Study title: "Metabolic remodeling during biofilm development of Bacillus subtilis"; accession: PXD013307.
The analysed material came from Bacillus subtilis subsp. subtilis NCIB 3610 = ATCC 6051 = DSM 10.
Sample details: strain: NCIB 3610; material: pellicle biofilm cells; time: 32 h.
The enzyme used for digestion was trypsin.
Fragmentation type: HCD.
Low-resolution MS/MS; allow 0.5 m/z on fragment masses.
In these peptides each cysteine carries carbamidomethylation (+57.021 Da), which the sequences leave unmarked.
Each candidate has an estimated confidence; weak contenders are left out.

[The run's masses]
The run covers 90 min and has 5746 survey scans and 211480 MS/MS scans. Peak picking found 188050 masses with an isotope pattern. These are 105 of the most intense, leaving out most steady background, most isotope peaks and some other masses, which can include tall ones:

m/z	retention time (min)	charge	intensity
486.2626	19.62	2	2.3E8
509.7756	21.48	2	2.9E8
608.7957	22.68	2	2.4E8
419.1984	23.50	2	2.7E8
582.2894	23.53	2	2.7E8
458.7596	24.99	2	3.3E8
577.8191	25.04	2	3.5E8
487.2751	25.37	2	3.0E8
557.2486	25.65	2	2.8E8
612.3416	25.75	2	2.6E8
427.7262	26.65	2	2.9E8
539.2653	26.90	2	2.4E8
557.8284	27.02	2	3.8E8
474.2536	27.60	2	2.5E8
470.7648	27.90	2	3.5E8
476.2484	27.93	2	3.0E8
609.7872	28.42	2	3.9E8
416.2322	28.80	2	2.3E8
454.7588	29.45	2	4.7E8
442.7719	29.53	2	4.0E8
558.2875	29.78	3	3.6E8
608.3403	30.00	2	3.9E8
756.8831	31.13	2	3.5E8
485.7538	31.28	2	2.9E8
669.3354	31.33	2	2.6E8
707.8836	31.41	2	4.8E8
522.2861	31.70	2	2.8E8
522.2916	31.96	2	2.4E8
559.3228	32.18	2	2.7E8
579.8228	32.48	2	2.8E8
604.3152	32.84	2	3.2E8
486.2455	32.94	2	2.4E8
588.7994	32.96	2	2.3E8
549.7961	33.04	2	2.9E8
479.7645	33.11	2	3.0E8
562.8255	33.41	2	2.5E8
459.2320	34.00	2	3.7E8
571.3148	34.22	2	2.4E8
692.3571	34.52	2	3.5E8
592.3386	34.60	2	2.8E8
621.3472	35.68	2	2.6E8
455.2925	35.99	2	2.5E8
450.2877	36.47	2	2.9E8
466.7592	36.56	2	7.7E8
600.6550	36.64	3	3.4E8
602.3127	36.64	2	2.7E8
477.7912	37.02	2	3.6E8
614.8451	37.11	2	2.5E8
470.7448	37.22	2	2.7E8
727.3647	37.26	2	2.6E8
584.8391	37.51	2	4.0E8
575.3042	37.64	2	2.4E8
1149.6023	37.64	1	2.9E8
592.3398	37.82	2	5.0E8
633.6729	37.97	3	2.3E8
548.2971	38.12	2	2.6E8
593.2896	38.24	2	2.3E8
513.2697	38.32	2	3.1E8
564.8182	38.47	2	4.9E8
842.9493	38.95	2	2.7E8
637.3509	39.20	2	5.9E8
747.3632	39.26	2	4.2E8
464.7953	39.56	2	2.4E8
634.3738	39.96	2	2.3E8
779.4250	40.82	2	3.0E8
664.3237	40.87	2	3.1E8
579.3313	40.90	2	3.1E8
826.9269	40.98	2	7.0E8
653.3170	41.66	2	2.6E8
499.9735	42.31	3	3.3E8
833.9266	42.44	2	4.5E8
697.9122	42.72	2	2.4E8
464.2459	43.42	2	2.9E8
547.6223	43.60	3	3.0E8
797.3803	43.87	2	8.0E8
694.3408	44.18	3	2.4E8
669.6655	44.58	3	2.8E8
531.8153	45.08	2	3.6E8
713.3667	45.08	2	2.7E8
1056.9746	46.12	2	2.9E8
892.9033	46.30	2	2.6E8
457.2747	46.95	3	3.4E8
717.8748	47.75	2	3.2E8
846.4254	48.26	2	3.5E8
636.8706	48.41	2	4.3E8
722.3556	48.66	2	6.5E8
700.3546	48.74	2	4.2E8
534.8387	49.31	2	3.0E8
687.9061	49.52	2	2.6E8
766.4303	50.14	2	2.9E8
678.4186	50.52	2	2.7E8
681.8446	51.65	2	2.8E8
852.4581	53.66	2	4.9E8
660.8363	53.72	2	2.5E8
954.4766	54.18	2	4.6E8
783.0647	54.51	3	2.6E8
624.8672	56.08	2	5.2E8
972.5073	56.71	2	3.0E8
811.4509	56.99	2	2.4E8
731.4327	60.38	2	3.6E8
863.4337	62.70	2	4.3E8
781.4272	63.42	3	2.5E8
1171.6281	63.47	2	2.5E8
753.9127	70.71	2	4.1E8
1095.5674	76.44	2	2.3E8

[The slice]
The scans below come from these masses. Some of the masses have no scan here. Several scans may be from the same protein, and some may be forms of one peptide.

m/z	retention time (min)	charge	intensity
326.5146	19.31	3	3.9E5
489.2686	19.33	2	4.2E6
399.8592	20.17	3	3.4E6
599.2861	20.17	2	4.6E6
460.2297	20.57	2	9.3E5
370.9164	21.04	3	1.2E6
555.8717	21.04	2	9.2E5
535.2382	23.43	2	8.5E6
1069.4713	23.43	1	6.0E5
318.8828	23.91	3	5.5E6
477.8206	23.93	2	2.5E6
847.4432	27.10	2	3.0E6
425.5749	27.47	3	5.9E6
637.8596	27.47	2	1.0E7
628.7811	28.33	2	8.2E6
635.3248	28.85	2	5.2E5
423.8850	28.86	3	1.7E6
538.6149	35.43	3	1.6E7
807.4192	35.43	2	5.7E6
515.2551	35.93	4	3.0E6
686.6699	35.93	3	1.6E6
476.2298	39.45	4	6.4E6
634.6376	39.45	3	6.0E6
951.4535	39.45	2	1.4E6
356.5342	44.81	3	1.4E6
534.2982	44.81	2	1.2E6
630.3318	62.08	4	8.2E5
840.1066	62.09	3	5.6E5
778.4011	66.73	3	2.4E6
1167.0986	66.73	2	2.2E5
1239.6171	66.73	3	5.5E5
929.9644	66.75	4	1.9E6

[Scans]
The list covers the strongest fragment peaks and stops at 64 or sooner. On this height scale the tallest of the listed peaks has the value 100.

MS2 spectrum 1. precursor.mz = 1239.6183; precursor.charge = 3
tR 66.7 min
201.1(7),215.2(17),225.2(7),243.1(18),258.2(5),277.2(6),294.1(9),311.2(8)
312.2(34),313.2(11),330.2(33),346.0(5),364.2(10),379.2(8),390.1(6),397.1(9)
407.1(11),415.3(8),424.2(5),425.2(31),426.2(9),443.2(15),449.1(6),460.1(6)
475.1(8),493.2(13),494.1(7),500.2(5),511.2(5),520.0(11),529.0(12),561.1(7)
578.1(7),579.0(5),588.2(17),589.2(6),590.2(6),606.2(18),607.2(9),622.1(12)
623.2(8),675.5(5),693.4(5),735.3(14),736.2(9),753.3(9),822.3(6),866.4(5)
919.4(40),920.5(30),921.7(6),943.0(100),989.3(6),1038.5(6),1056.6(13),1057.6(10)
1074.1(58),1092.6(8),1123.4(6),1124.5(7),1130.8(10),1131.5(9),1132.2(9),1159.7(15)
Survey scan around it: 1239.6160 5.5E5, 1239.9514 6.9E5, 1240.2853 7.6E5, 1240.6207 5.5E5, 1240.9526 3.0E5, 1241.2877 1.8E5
Top hit: ELSLYFLQELGYDFDGGRLDETVHPFATTLNR, probability 0.90
Peak labels: 215.2 a2; 225.2 b2-H2O; 243.1 b2; 312.2 b3-H2O; 330.2 b3; 425.2 b4-H2O; 426.2 b4-H2O+i; 443.2 b4; 529.0 y9²⁺; 588.2 b5-H2O; 589.2 b5-H2O+i; 606.2 b5; 607.2 b5+i; 675.5 y6; 693.4 y12²⁺; 735.3 b6-H2O; 736.2 b6-H2O+i; 753.3 b6; 822.3 y7; 866.4 b7; 919.4 y8; 943.0 y17²⁺; 1056.6 y9; 1057.6 y9+i; 1123.4 b9; 1131.5 y20²⁺

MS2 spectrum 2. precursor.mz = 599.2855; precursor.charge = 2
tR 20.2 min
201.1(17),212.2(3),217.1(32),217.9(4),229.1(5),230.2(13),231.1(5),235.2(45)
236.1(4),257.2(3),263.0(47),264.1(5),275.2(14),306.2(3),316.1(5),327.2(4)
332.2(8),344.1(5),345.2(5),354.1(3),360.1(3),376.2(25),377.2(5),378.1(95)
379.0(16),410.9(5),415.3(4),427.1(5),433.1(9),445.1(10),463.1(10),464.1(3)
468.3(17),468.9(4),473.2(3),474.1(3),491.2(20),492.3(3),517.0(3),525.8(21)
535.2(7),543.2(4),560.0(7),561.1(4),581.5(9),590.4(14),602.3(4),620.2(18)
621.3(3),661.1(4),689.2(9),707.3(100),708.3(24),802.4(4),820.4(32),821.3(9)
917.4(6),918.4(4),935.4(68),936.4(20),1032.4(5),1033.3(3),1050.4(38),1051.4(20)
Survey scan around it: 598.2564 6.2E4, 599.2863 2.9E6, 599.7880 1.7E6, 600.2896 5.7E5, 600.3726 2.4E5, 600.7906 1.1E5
Top hit: FDDLSEDTKK, probability 0.99
Peak labels: 235.2 a2; 257.2 y2-H2O; 263.0 b2; 275.2 y2; 354.1 y6²⁺; 360.1 b3-H2O; 376.2 y3; 377.2 y3+i; 378.1 b3; 379.0 b3+i; 463.1 a4; 468.3 y8²⁺; 491.2 y4 or b4; 525.8 y9²⁺; 590.4 p-H2O²⁺; 602.3 y5-H2O; 620.2 y5; 621.3 y5+i; 689.2 b6-H2O; 707.3 y6; 708.3 y6+i; 802.4 y7-H2O; 820.4 y7; 821.3 y7+i; 917.4 y8-H2O; 935.4 y8; 936.4 y8+i; 1032.4 y9-H2O; 1050.4 y9; 1051.4 b9

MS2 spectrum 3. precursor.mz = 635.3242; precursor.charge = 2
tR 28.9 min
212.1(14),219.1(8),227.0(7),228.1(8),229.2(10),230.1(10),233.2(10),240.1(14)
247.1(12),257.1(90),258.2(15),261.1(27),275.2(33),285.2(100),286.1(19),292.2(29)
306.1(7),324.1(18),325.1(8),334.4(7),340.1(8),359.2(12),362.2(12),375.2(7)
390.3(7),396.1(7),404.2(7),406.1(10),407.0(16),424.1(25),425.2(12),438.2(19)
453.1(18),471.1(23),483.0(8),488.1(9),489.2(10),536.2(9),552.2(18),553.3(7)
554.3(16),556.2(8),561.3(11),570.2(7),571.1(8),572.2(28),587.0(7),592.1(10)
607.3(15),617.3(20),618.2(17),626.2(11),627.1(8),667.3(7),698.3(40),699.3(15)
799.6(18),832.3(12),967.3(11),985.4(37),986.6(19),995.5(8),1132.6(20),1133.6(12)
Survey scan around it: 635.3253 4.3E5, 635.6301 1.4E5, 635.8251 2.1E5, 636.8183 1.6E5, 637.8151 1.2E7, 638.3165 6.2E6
Top hit: HFWTPYYKK, probability 0.99
Peak labels: 257.1 a2 or y2-H2O; 275.2 y2; 285.2 b2; 438.2 y3; 453.1 b3-H2O; 471.1 b3; 554.3 b4-H2O; 572.2 b4; 626.2 p-H2O²⁺; 698.3 y5; 699.3 y5+i; 832.3 b6; 967.3 a7 or y7-H2O; 985.4 y7; 986.6 y7+i; 995.5 b7; 1132.6 y8; 1133.6 y8+i

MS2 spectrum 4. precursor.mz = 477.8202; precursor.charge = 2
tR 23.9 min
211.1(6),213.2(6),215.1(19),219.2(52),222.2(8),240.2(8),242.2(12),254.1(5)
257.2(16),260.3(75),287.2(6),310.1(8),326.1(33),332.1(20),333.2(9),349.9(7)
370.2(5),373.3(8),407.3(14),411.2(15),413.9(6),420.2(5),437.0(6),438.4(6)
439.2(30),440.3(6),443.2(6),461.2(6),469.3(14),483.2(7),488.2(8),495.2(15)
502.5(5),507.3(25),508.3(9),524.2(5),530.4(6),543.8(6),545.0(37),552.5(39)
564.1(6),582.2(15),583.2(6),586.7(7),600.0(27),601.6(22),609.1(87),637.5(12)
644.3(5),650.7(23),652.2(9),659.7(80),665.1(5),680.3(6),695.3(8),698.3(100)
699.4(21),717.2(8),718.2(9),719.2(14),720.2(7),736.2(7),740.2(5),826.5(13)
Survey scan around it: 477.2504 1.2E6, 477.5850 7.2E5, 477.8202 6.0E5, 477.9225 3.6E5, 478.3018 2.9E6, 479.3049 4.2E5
Top hit: KKPLDIIK, probability 0.99
Peak labels: 240.2 b2-NH3; 242.2 y2-H2O; 257.2 b2; 260.3 y2; 326.1 a3; 373.3 y3; 488.2 y4; 582.2 b5; 601.6 y5; 680.3 y6-H2O; 695.3 b6; 698.3 y6; 699.4 y6+i; 826.5 y7

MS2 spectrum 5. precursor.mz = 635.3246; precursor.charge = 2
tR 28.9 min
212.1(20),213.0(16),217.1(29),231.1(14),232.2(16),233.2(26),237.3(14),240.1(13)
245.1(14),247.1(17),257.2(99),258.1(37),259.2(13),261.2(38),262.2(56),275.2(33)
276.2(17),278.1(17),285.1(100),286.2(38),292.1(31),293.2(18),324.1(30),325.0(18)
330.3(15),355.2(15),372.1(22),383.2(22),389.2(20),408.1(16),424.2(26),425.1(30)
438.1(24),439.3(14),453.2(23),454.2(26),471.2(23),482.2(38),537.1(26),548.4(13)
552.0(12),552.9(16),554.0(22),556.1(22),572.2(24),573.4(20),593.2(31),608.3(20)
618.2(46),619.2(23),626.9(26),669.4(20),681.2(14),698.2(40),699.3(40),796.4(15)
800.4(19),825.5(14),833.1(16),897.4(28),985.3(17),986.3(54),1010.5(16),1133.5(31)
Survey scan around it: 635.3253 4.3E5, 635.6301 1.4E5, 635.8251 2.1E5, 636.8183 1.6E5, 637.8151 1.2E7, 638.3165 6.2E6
Same precursor as scan 3 and at about the same time. Recurring here: that scan's b2, b3, b4, y2, y3, y5 and y7.
Top hit: HFWTPYYKK, probability 0.99
Peak labels: 257.2 a2 or y2-H2O; 275.2 y2; 285.1 b2; 438.1 y3; 453.2 b3-H2O; 471.2 b3; 572.2 b4; 669.4 b5; 698.2 y5; 985.3 y7

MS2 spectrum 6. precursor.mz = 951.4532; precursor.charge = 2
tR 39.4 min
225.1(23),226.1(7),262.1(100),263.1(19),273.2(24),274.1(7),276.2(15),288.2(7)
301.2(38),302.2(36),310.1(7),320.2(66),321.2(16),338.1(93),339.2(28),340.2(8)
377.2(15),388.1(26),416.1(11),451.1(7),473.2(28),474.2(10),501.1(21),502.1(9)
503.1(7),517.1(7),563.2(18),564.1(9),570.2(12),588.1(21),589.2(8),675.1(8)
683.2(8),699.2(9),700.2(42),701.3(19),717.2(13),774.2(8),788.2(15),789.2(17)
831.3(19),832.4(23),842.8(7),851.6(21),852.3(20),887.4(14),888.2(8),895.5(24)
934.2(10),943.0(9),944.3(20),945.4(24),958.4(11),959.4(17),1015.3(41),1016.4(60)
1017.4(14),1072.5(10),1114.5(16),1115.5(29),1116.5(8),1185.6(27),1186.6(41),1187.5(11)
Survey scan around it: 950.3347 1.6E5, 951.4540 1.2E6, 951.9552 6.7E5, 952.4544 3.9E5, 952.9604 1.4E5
Top hit: ISHYSEAVALMHWDSR, probability 0.99
Peak labels: 262.1 y2; 310.1 a3; 320.2 b3-H2O; 338.1 b3; 377.2 y3; 473.2 a4; 501.1 b4; 502.1 b4+i; 563.2 y4; 564.1 y4+i; 570.2 b5-H2O; 588.1 b5; 589.2 b5+i; 683.2 y5-NH3; 699.2 b6-H2O; 700.2 y5; 701.3 y5+i; 717.2 b6; 788.2 b7; 831.3 y6; 851.6 y14²⁺; 887.4 b8; 888.2 b8+i; 944.3 y7; 958.4 b9; 1015.3 y8; 1114.5 y9; 1185.6 y10

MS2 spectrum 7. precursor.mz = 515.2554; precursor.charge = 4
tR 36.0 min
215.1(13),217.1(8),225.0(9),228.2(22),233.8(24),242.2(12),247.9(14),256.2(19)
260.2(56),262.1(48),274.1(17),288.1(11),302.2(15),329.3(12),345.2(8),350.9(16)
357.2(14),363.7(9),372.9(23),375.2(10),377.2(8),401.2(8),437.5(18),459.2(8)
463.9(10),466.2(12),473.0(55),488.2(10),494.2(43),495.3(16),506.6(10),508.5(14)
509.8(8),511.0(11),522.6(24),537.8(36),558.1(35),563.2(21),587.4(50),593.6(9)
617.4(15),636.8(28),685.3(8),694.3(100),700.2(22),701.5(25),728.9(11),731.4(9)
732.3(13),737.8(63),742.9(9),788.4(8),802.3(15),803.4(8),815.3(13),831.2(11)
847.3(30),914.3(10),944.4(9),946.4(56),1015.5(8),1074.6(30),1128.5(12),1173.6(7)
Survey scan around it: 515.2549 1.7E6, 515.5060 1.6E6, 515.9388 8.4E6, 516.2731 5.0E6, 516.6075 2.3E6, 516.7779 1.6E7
Compared with scan 6, this peptide measures about 156.10 Da heavier. The peaks in common include that scan's y2, y3, y4, y5, y6 and y8. Moved by the same mass: that scan's b3 to 494.2 (b4 here).
Top hit: RISHYSEAVALMHWDSR, probability 0.99
Peak labels: 242.2 a2; 247.9 b4²⁺; 262.1 y2; 329.3 b5²⁺ or a3; 350.9 y5²⁺; 357.2 b3; 372.9 b6²⁺; 377.2 y3; 437.5 b7²⁺; 466.2 a4; 473.0 b8²⁺; 494.2 b4; 495.3 b4+i; 508.5 y8²⁺; 511.0 p-H2O⁴⁺; 522.6 b9²⁺ or y13³⁺; 558.1 y9²⁺ or b10²⁺; 563.2 y4; 593.6 y10²⁺; 700.2 y5; 701.5 y12²⁺; 831.2 y6; 944.4 y7 or b8; 1015.5 y8

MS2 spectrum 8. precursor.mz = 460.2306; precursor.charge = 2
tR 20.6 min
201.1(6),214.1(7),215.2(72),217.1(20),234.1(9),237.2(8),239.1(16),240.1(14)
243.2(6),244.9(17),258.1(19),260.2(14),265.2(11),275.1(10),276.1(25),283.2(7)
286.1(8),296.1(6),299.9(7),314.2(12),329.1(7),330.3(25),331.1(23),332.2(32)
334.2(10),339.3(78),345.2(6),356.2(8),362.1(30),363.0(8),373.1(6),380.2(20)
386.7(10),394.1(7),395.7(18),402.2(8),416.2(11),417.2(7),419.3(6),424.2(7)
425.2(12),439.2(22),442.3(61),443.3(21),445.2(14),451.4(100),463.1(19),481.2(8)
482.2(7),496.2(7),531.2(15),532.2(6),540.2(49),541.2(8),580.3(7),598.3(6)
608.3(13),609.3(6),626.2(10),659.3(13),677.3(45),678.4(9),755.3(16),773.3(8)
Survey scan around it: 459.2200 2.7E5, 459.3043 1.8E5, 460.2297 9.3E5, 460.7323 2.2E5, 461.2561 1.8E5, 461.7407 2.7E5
Top hit: EIHTYEK, probability 0.98
Peak labels: 215.2 a2; 243.2 b2; 258.1 y2-H2O; 276.1 y2; 339.3 y5²⁺; 362.1 b3-H2O; 363.0 b3-H2O+i; 380.2 b3; 395.7 y6²⁺; 439.2 y3; 451.4 p-H2O²⁺; 463.1 b4-H2O; 481.2 b4; 540.2 y4; 541.2 y4+i; 626.2 b5-H2O; 659.3 y5-H2O; 677.3 y5; 678.4 y5+i; 755.3 b6-H2O; 773.3 b6

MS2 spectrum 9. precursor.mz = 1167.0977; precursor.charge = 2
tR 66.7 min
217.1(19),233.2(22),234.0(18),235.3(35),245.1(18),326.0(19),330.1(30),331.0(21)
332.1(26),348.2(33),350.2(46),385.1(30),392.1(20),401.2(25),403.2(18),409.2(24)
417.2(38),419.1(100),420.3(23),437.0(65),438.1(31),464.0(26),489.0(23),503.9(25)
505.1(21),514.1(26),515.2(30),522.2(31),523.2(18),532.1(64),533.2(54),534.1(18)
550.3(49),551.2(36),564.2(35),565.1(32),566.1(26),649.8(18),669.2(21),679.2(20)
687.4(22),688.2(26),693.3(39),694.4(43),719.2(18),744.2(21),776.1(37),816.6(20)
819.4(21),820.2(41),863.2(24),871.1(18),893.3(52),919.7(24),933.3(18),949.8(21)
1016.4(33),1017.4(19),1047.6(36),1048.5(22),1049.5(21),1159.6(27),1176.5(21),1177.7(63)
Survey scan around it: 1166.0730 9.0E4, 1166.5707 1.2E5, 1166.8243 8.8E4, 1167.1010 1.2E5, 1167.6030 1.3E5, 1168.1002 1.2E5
Top hit: SDFSLFSPYLEQLIEFNKR, probability 0.98
Peak labels: 332.1 b3-H2O; 350.2 b3; 409.2 a4; 417.2 y3; 419.1 b4-H2O; 420.3 b4-H2O+i; 437.0 b4; 522.2 a5; 532.1 b5-H2O; 550.3 b5; 564.2 y4; 669.2 a6; 679.2 b6-H2O; 693.3 y5; 863.2 b8-H2O; 1047.6 y8; 1048.5 y8+i; 1159.6 y9-NH3; 1176.5 y9

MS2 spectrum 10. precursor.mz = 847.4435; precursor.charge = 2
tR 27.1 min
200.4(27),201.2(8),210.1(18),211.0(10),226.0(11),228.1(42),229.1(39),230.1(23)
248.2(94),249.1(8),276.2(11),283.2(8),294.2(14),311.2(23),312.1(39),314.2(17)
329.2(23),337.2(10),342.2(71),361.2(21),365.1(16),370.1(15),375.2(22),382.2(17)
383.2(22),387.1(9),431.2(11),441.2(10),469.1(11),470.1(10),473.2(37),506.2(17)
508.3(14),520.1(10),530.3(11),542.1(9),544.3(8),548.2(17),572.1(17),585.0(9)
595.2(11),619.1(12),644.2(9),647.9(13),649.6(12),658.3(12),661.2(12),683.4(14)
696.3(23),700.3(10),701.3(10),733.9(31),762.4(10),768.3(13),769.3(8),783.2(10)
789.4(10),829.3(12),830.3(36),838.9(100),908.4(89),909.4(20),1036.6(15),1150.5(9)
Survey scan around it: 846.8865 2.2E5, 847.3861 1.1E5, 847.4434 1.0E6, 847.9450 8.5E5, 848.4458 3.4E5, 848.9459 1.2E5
Top hit: QVTASGNKPDTSFITK, probability 0.50; else QVTASGNKPDTSFLTK, probability 0.50
The sequence fits with Ile and with Leu.
Peak labels (best match): 210.1 b2-H2O; 228.1 b2; 248.2 y2; 311.2 b3-H2O; 312.1 b3-NH3; 329.2 b3; 361.2 y3; 382.2 b4-H2O; 383.2 b4-NH3; 508.3 y4; 544.3 b6; 647.9 y12²⁺; 658.3 b7; 683.4 y13²⁺; 696.3 y6; 733.9 y14²⁺; 768.3 b8-H2O; 908.4 y8; 909.4 y8+i; 1036.6 y9; 1150.5 y10

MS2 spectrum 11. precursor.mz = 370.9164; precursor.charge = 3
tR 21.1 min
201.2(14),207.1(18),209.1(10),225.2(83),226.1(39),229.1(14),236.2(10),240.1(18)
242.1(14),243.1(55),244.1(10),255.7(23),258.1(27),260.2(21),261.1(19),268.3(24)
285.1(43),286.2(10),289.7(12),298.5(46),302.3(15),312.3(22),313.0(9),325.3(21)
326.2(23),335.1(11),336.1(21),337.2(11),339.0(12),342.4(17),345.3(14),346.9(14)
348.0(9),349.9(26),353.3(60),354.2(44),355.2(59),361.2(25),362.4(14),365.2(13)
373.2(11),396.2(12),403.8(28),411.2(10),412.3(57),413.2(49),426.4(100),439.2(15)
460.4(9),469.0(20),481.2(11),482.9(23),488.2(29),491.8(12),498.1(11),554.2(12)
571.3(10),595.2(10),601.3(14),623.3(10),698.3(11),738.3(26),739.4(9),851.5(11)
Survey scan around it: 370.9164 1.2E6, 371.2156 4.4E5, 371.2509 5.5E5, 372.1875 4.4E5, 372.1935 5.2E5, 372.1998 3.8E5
Compared with scan 4, this peptide measures about 156.10 Da heavier. Shared peaks include scan 4's y2, y3, y4 and y5. Shifted by that mass: that scan's b5 to 738.3 (b6 here), b6 to 851.5 (b7 here).
Top hit: RKKPLDIIK, probability 0.99
Peak labels: 207.1 b3²⁺; 242.1 y2-H2O; 243.1 y2-NH3; 255.7 b4²⁺; 260.2 y2; 285.1 b2; 312.3 b5²⁺; 349.9 y6²⁺; 355.2 y3-H2O; 373.2 y3; 396.2 b3-NH3; 426.4 b7²⁺; 482.9 b8²⁺; 488.2 y4; 601.3 y5; 623.3 b5; 738.3 b6; 739.4 b6+i; 851.5 b7

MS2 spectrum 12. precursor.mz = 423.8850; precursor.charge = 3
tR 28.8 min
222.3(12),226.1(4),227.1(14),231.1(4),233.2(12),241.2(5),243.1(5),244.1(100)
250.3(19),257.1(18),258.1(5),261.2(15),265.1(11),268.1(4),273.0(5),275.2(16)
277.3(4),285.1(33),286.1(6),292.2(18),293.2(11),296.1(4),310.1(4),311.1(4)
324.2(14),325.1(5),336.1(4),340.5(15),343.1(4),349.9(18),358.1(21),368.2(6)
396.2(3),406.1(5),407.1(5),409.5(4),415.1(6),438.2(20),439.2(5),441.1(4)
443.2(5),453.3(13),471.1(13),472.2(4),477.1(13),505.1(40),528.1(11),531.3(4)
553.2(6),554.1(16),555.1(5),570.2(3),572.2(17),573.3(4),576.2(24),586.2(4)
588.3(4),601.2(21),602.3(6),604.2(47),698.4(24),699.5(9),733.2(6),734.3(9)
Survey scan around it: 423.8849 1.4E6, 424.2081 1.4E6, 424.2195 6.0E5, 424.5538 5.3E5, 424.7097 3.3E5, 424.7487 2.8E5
The same neutral mass as scan 3, in a different charge state and at about the same time. Recurring here: scan 3's b2, b3, b4, y2, y3 and y5.
Top hit: HFWTPYYKK, probability 0.99
Peak labels: 257.1 a2 or y2-H2O; 275.2 y2; 285.1 b2; 349.9 y5²⁺; 438.2 y3; 439.2 y3+i; 443.2 a3; 471.1 b3; 472.2 b3+i; 572.2 b4; 573.3 b4+i; 601.2 y4; 602.3 y4+i; 698.4 y5; 699.5 y5+i

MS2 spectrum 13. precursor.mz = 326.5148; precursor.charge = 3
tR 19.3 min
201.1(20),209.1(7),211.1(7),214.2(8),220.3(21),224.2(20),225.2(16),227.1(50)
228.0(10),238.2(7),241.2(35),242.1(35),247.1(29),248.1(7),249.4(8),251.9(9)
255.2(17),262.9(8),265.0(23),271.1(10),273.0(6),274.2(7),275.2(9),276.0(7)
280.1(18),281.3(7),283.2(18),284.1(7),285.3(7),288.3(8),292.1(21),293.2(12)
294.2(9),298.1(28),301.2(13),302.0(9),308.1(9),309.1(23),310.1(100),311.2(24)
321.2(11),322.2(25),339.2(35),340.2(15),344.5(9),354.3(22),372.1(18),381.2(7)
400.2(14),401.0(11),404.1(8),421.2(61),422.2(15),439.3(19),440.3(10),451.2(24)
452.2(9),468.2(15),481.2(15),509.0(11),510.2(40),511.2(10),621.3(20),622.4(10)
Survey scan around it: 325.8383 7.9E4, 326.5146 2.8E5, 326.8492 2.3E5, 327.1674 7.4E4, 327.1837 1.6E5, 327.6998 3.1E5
Top hit: KIPEAEYK, probability 0.95
Peak labels: 214.2 a2; 224.2 b2-H2O; 292.1 y2-H2O; 310.1 y2; 321.2 b3-H2O; 322.2 b3-NH3; 339.2 b3; 421.2 y3-H2O; 439.3 y3; 468.2 b4; 510.2 y4; 511.2 y4+i

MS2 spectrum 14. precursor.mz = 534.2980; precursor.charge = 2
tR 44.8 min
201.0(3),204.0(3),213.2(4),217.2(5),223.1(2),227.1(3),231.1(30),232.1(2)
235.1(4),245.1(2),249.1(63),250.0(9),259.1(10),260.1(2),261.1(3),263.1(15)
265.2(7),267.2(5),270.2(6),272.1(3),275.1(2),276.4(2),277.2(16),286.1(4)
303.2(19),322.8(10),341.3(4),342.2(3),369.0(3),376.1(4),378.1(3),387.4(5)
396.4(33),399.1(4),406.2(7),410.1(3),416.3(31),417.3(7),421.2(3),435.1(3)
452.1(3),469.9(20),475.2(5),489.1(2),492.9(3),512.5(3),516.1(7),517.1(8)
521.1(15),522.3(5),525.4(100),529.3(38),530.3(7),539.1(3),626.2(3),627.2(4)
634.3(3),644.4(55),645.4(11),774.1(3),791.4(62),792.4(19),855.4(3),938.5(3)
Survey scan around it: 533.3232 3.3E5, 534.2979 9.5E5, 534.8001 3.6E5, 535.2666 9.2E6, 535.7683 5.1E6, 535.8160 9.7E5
Top hit: EFFDLLKR, probability 0.99
Peak labels: 249.1 a2; 259.1 b2-H2O; 277.2 b2; 303.2 y2; 322.8 y5²⁺; 396.4 y6²⁺ or a3; 406.2 b3-H2O; 416.3 y3; 417.3 y3+i; 469.9 y7²⁺; 521.1 b4-H2O; 522.3 b4-H2O+i; 525.4 p-H2O²⁺; 529.3 y4; 530.3 y4+i; 539.1 b4; 634.3 b5-H2O; 644.4 y5; 645.4 y5+i; 791.4 y6; 792.4 y6+i; 938.5 y7

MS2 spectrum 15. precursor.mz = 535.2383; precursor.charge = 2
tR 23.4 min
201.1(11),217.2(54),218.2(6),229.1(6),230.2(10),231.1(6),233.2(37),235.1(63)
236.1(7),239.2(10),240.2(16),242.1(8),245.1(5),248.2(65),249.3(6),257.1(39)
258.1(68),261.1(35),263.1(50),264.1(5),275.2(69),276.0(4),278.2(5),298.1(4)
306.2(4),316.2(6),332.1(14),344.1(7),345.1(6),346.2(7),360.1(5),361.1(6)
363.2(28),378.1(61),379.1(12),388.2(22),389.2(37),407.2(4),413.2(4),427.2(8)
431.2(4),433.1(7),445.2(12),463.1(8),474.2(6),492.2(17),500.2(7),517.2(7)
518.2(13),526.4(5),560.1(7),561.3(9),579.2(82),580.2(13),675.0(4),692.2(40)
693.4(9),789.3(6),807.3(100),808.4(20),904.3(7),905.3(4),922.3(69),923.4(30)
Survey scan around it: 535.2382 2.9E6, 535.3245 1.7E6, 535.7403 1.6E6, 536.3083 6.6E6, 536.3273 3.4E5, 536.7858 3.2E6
Relative to scan 2, this peptide measures about 128.09 Da lighter. The peaks in common include that scan's b2 and b3. Moved by the same mass: scan 2's b9 to 923.4 (b8 here), y3 to 248.2 (y2 here), y5 to 492.2 (y4 here), y6 to 579.2 (y5 here), y7 to 692.2 (y6 here).
Top hit: FDDLSEDTK, probability 0.99
Peak labels: 230.2 y2-H2O; 235.1 a2; 245.1 b2-H2O; 248.2 y2; 263.1 b2; 346.2 y3-NH3; 360.1 b3-H2O; 363.2 y3; 378.1 b3; 379.1 b3+i; 463.1 a4; 492.2 y4; 526.4 p-H2O²⁺; 560.1 b5-H2O; 561.3 y5-H2O; 579.2 y5; 580.2 y5+i; 692.2 y6; 693.4 y6+i; 789.3 y7-H2O; 807.3 y7; 808.4 y7+i; 922.3 y8; 923.4 b8

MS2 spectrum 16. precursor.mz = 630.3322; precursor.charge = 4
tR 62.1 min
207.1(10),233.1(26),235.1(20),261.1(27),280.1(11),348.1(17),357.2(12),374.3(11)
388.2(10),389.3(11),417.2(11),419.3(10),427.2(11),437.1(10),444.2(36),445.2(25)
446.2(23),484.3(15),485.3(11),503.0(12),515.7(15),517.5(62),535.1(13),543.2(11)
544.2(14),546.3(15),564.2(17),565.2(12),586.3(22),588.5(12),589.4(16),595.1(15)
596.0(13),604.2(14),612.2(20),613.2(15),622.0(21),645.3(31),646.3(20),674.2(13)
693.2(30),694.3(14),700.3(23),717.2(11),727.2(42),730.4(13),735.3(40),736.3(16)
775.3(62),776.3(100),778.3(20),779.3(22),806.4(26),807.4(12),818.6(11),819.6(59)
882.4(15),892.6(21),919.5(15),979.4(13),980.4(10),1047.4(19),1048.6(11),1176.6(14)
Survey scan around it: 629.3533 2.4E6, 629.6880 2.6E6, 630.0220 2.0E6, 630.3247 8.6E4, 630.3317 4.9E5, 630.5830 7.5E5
Against scan 9, the neutral mass is about 185.12 Da heavier. Recurring here: that scan's y3, y4, y5, y8 and y9. Moved by the same mass: that scan's b3 to 535.1 (b5 here), b5 to 735.3 (b7 here).
Top hit: GKSDFSLFSPYLEQLIEFNKR, probability 0.99
Peak labels: 388.2 b4; 417.2 y3; 517.5 y12³⁺; 535.1 b5; 546.3 y13³⁺ or y4-H2O; 564.2 y4; 645.3 y10²⁺; 693.2 y5; 694.3 y5+i; 717.2 b7-H2O; 727.2 y11²⁺ or b13-H2O²⁺; 735.3 b7; 775.3 y12²⁺; 806.4 y6; 807.4 y6+i; 882.4 b8; 892.6 y14²⁺; 919.5 y7; 1047.4 y8; 1176.6 y9

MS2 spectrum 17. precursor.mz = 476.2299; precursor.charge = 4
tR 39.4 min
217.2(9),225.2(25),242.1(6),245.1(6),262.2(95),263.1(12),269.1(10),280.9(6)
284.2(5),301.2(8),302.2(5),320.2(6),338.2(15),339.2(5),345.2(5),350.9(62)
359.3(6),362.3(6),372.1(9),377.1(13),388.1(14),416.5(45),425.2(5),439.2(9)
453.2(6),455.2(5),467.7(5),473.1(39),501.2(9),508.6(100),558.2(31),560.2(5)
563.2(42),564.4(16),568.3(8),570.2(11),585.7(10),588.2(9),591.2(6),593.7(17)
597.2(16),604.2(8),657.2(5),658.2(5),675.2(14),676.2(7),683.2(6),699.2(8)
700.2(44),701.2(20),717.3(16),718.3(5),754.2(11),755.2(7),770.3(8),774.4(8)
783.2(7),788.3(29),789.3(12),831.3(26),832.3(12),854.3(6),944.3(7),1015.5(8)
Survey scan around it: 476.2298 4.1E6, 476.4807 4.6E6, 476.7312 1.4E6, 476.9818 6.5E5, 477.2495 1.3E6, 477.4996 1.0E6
The same neutral mass as scan 6, at another charge and at about the same time. Shared peaks include that scan's b7, y2, y3, y4, y5, y6, y7 and y8.
Top hit: ISHYSEAVALMHWDSR, probability 0.99
Peak labels: 245.1 y2-NH3; 262.2 y2; 338.2 b3; 350.9 y5²⁺; 372.1 y9³⁺; 377.1 y3; 439.2 y11³⁺; 473.1 y7²⁺ or a4; 501.2 b4; 508.6 y8²⁺; 558.2 y9²⁺; 560.2 a5; 563.2 y4; 570.2 b5-H2O; 588.2 b5; 593.7 y10²⁺; 597.2 y15³⁺; 699.2 b6-H2O; 700.2 y5; 717.3 b6; 718.3 b6+i; 770.3 b7-H2O; 788.3 b7; 789.3 b7+i; 831.3 y6; 832.3 y6+i; 944.3 y7; 1015.5 y8

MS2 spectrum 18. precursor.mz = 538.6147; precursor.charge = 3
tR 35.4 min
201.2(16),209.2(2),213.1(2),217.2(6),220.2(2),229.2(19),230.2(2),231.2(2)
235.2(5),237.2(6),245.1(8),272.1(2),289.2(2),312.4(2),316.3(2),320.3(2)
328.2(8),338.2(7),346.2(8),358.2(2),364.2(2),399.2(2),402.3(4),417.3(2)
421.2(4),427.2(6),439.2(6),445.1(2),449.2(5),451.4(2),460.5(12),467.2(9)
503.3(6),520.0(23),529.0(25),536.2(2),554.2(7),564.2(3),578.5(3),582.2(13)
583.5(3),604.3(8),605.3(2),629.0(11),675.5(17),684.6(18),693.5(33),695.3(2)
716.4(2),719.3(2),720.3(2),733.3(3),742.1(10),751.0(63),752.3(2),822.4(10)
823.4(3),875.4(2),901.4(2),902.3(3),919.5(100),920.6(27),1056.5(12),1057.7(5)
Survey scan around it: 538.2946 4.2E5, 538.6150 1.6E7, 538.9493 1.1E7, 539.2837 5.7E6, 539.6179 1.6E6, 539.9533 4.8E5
Compared with scan 1, this peptide measures about 2103.01 Da lighter. Recurring here: scan 1's y6, y7, y8, y9, y9²⁺ and y12²⁺.
Top hit: LDETVHPFATTLNR, probability 0.99
Peak labels: 201.2 a2; 229.2 b2; 272.1 y2-NH3; 289.2 y2; 338.2 y6²⁺; 358.2 b3; 402.3 y3; 460.5 y8²⁺; 503.3 y4; 529.0 y9²⁺; 578.5 y10²⁺; 604.3 y5; 605.3 y5+i; 629.0 y11²⁺; 675.5 y6; 684.6 y12-H2O²⁺; 693.5 y12²⁺; 695.3 b6; 751.0 y13²⁺; 822.4 y7; 823.4 y7+i; 919.5 y8; 920.6 y8+i; 1056.5 y9; 1057.7 y9+i

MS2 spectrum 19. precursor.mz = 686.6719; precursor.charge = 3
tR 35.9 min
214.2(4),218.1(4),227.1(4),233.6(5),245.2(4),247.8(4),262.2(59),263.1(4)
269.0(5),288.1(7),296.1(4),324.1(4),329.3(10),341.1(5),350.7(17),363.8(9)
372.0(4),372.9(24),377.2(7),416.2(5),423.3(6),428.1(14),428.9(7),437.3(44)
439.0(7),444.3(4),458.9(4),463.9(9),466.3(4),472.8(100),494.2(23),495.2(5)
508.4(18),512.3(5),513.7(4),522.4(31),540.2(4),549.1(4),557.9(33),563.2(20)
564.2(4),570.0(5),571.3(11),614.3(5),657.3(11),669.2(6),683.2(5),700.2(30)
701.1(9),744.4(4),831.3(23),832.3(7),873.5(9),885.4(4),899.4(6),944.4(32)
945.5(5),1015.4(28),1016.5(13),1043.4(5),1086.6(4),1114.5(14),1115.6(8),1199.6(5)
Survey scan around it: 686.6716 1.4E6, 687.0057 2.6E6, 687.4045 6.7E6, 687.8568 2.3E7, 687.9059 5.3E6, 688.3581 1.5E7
The same neutral mass as scan 7, at another charge and at about the same time. Shared peaks include that scan's y2, y3, y4, y5, y5²⁺, y6, y8 and y8²⁺.
Top hit: RISHYSEAVALMHWDSR, probability 0.99
Peak labels: 262.2 y2; 329.3 b5²⁺; 350.7 y5²⁺; 372.9 b6²⁺; 377.2 y3; 416.2 y6²⁺; 428.1 b7-H2O²⁺; 437.3 b7²⁺; 472.8 b8²⁺; 494.2 b4; 495.2 b4+i; 508.4 y8²⁺; 522.4 b9²⁺; 557.9 y9²⁺ or b10²⁺; 563.2 y4; 564.2 y4+i; 614.3 b11²⁺; 657.3 b5; 683.2 y5-NH3; 700.2 y5; 701.1 y5+i; 744.4 b6; 831.3 y6; 873.5 b7; 944.4 y7 or b8; 1015.4 y8; 1016.5 y8+i; 1043.4 b9; 1114.5 y9 or b10

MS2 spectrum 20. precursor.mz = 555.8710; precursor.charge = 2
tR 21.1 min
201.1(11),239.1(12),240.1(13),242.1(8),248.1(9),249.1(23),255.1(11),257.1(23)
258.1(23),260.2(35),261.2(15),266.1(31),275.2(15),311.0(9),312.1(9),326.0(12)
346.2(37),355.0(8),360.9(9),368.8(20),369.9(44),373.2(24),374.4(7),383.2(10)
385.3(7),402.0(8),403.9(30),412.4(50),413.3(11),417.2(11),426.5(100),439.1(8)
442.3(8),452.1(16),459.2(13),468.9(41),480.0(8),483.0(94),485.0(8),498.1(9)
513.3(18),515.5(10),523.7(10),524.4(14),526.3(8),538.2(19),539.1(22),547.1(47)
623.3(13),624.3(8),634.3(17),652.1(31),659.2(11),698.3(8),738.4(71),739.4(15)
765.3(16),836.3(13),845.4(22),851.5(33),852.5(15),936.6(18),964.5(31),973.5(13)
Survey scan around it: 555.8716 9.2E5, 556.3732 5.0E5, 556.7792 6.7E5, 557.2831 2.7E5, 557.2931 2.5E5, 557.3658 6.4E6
The same neutral mass as scan 11, at another charge and at about the same time. Shared peaks include that scan's b5, b6, b7, b7²⁺, b8²⁺, y2 and y3.
Top hit: RKKPLDIIK, probability 0.95
Peak labels: 242.1 y2-H2O; 257.1 a2; 260.2 y2; 369.9 b6²⁺; 373.2 y3; 374.4 y3+i; 385.3 a3; 426.5 b7²⁺; 483.0 b8²⁺; 547.1 p-H2O²⁺; 623.3 b5; 698.3 y6; 738.4 b6; 739.4 b6+i; 851.5 b7; 852.5 b7+i; 936.6 y8-H2O or a8; 964.5 b8

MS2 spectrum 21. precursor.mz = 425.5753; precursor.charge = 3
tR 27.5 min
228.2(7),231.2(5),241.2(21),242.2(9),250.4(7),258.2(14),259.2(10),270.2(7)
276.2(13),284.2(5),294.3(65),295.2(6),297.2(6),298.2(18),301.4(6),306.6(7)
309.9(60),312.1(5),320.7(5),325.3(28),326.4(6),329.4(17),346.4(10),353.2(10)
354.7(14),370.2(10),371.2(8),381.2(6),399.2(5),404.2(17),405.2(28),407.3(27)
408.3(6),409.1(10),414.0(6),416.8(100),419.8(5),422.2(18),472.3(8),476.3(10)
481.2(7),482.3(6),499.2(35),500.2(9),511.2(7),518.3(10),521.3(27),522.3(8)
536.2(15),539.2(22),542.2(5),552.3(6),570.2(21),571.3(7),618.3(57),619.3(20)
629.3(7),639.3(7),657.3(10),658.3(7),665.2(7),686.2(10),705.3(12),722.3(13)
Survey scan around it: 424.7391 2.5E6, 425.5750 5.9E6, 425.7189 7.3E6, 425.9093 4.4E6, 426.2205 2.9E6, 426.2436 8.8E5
Top hit: KIQEASPVQFK, probability 0.99
Peak labels: 294.3 y2; 309.9 y5²⁺; 329.4 b6²⁺; 353.2 y6²⁺ or b3-NH3; 370.2 b3; 404.2 y3-H2O; 422.2 y3; 481.2 b4-H2O; 499.2 b4; 500.2 b4+i; 521.3 y4; 522.3 y4+i; 552.3 b5-H2O; 618.3 y5; 619.3 y5+i; 639.3 b6-H2O; 657.3 b6; 705.3 y6

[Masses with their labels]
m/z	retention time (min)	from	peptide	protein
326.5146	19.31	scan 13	KIPEAEYK	ypwA
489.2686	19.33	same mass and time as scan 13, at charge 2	KIPEAEYK	ypwA
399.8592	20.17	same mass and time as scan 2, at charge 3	FDDLSEDTKK	ypwA
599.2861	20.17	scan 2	FDDLSEDTKK	ypwA
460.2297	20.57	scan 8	EIHTYEK	ypwA
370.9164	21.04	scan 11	RKKPLDIIK	ypwA
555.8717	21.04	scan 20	RKKPLDIIK	ypwA
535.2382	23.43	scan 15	FDDLSEDTK	ypwA
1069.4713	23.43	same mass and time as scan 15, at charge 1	FDDLSEDTK	ypwA
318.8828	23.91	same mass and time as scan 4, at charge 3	KKPLDIIK	ypwA
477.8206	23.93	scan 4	KKPLDIIK	ypwA
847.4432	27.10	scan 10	QVTASGNKPDTSFITK (I or L uncertain)	ypwA
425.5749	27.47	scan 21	KIQEASPVQFK	ypwA
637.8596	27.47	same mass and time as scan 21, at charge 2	KIQEASPVQFK	ypwA
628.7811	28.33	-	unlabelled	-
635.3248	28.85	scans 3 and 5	HFWTPYYKK	ypwA
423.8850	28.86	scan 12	HFWTPYYKK	ypwA
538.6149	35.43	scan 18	LDETVHPFATTLNR	ypwA
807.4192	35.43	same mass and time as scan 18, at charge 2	LDETVHPFATTLNR	ypwA
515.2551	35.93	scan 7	RISHYSEAVALMHWDSR	ypwA
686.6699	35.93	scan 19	RISHYSEAVALMHWDSR	ypwA
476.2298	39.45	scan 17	ISHYSEAVALMHWDSR	ypwA
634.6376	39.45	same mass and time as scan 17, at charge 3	ISHYSEAVALMHWDSR	ypwA
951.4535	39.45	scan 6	ISHYSEAVALMHWDSR	ypwA
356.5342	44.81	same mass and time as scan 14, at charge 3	EFFDLLKR	ypwA
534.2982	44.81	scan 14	EFFDLLKR	ypwA
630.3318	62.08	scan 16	GKSDFSLFSPYLEQLIEFNKR	ypwA
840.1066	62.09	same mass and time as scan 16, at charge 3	GKSDFSLFSPYLEQLIEFNKR	ypwA
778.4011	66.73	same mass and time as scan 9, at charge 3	SDFSLFSPYLEQLIEFNKR	ypwA
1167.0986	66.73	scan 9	SDFSLFSPYLEQLIEFNKR	ypwA
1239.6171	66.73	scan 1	ELSLYFLQELGYDFDGGRLDETVHPFATTLNR	ypwA
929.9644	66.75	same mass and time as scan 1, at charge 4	ELSLYFLQELGYDFDGGRLDETVHPFATTLNR	ypwA

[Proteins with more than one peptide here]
- Scans 1, 2, 3, 4, 5, 6, 7, 8, 9, 10, 11, 12, 13, 14, 15, 16, 17, 18, 19, 20 and 21: 16 peptides of Carboxypeptidase 1 (ypwA, P50848). These scans cover residues 2-32, 74-83, 97-104, 122-142, 187-202, 211-242, 310-328 and 467-475 of its 501 residues.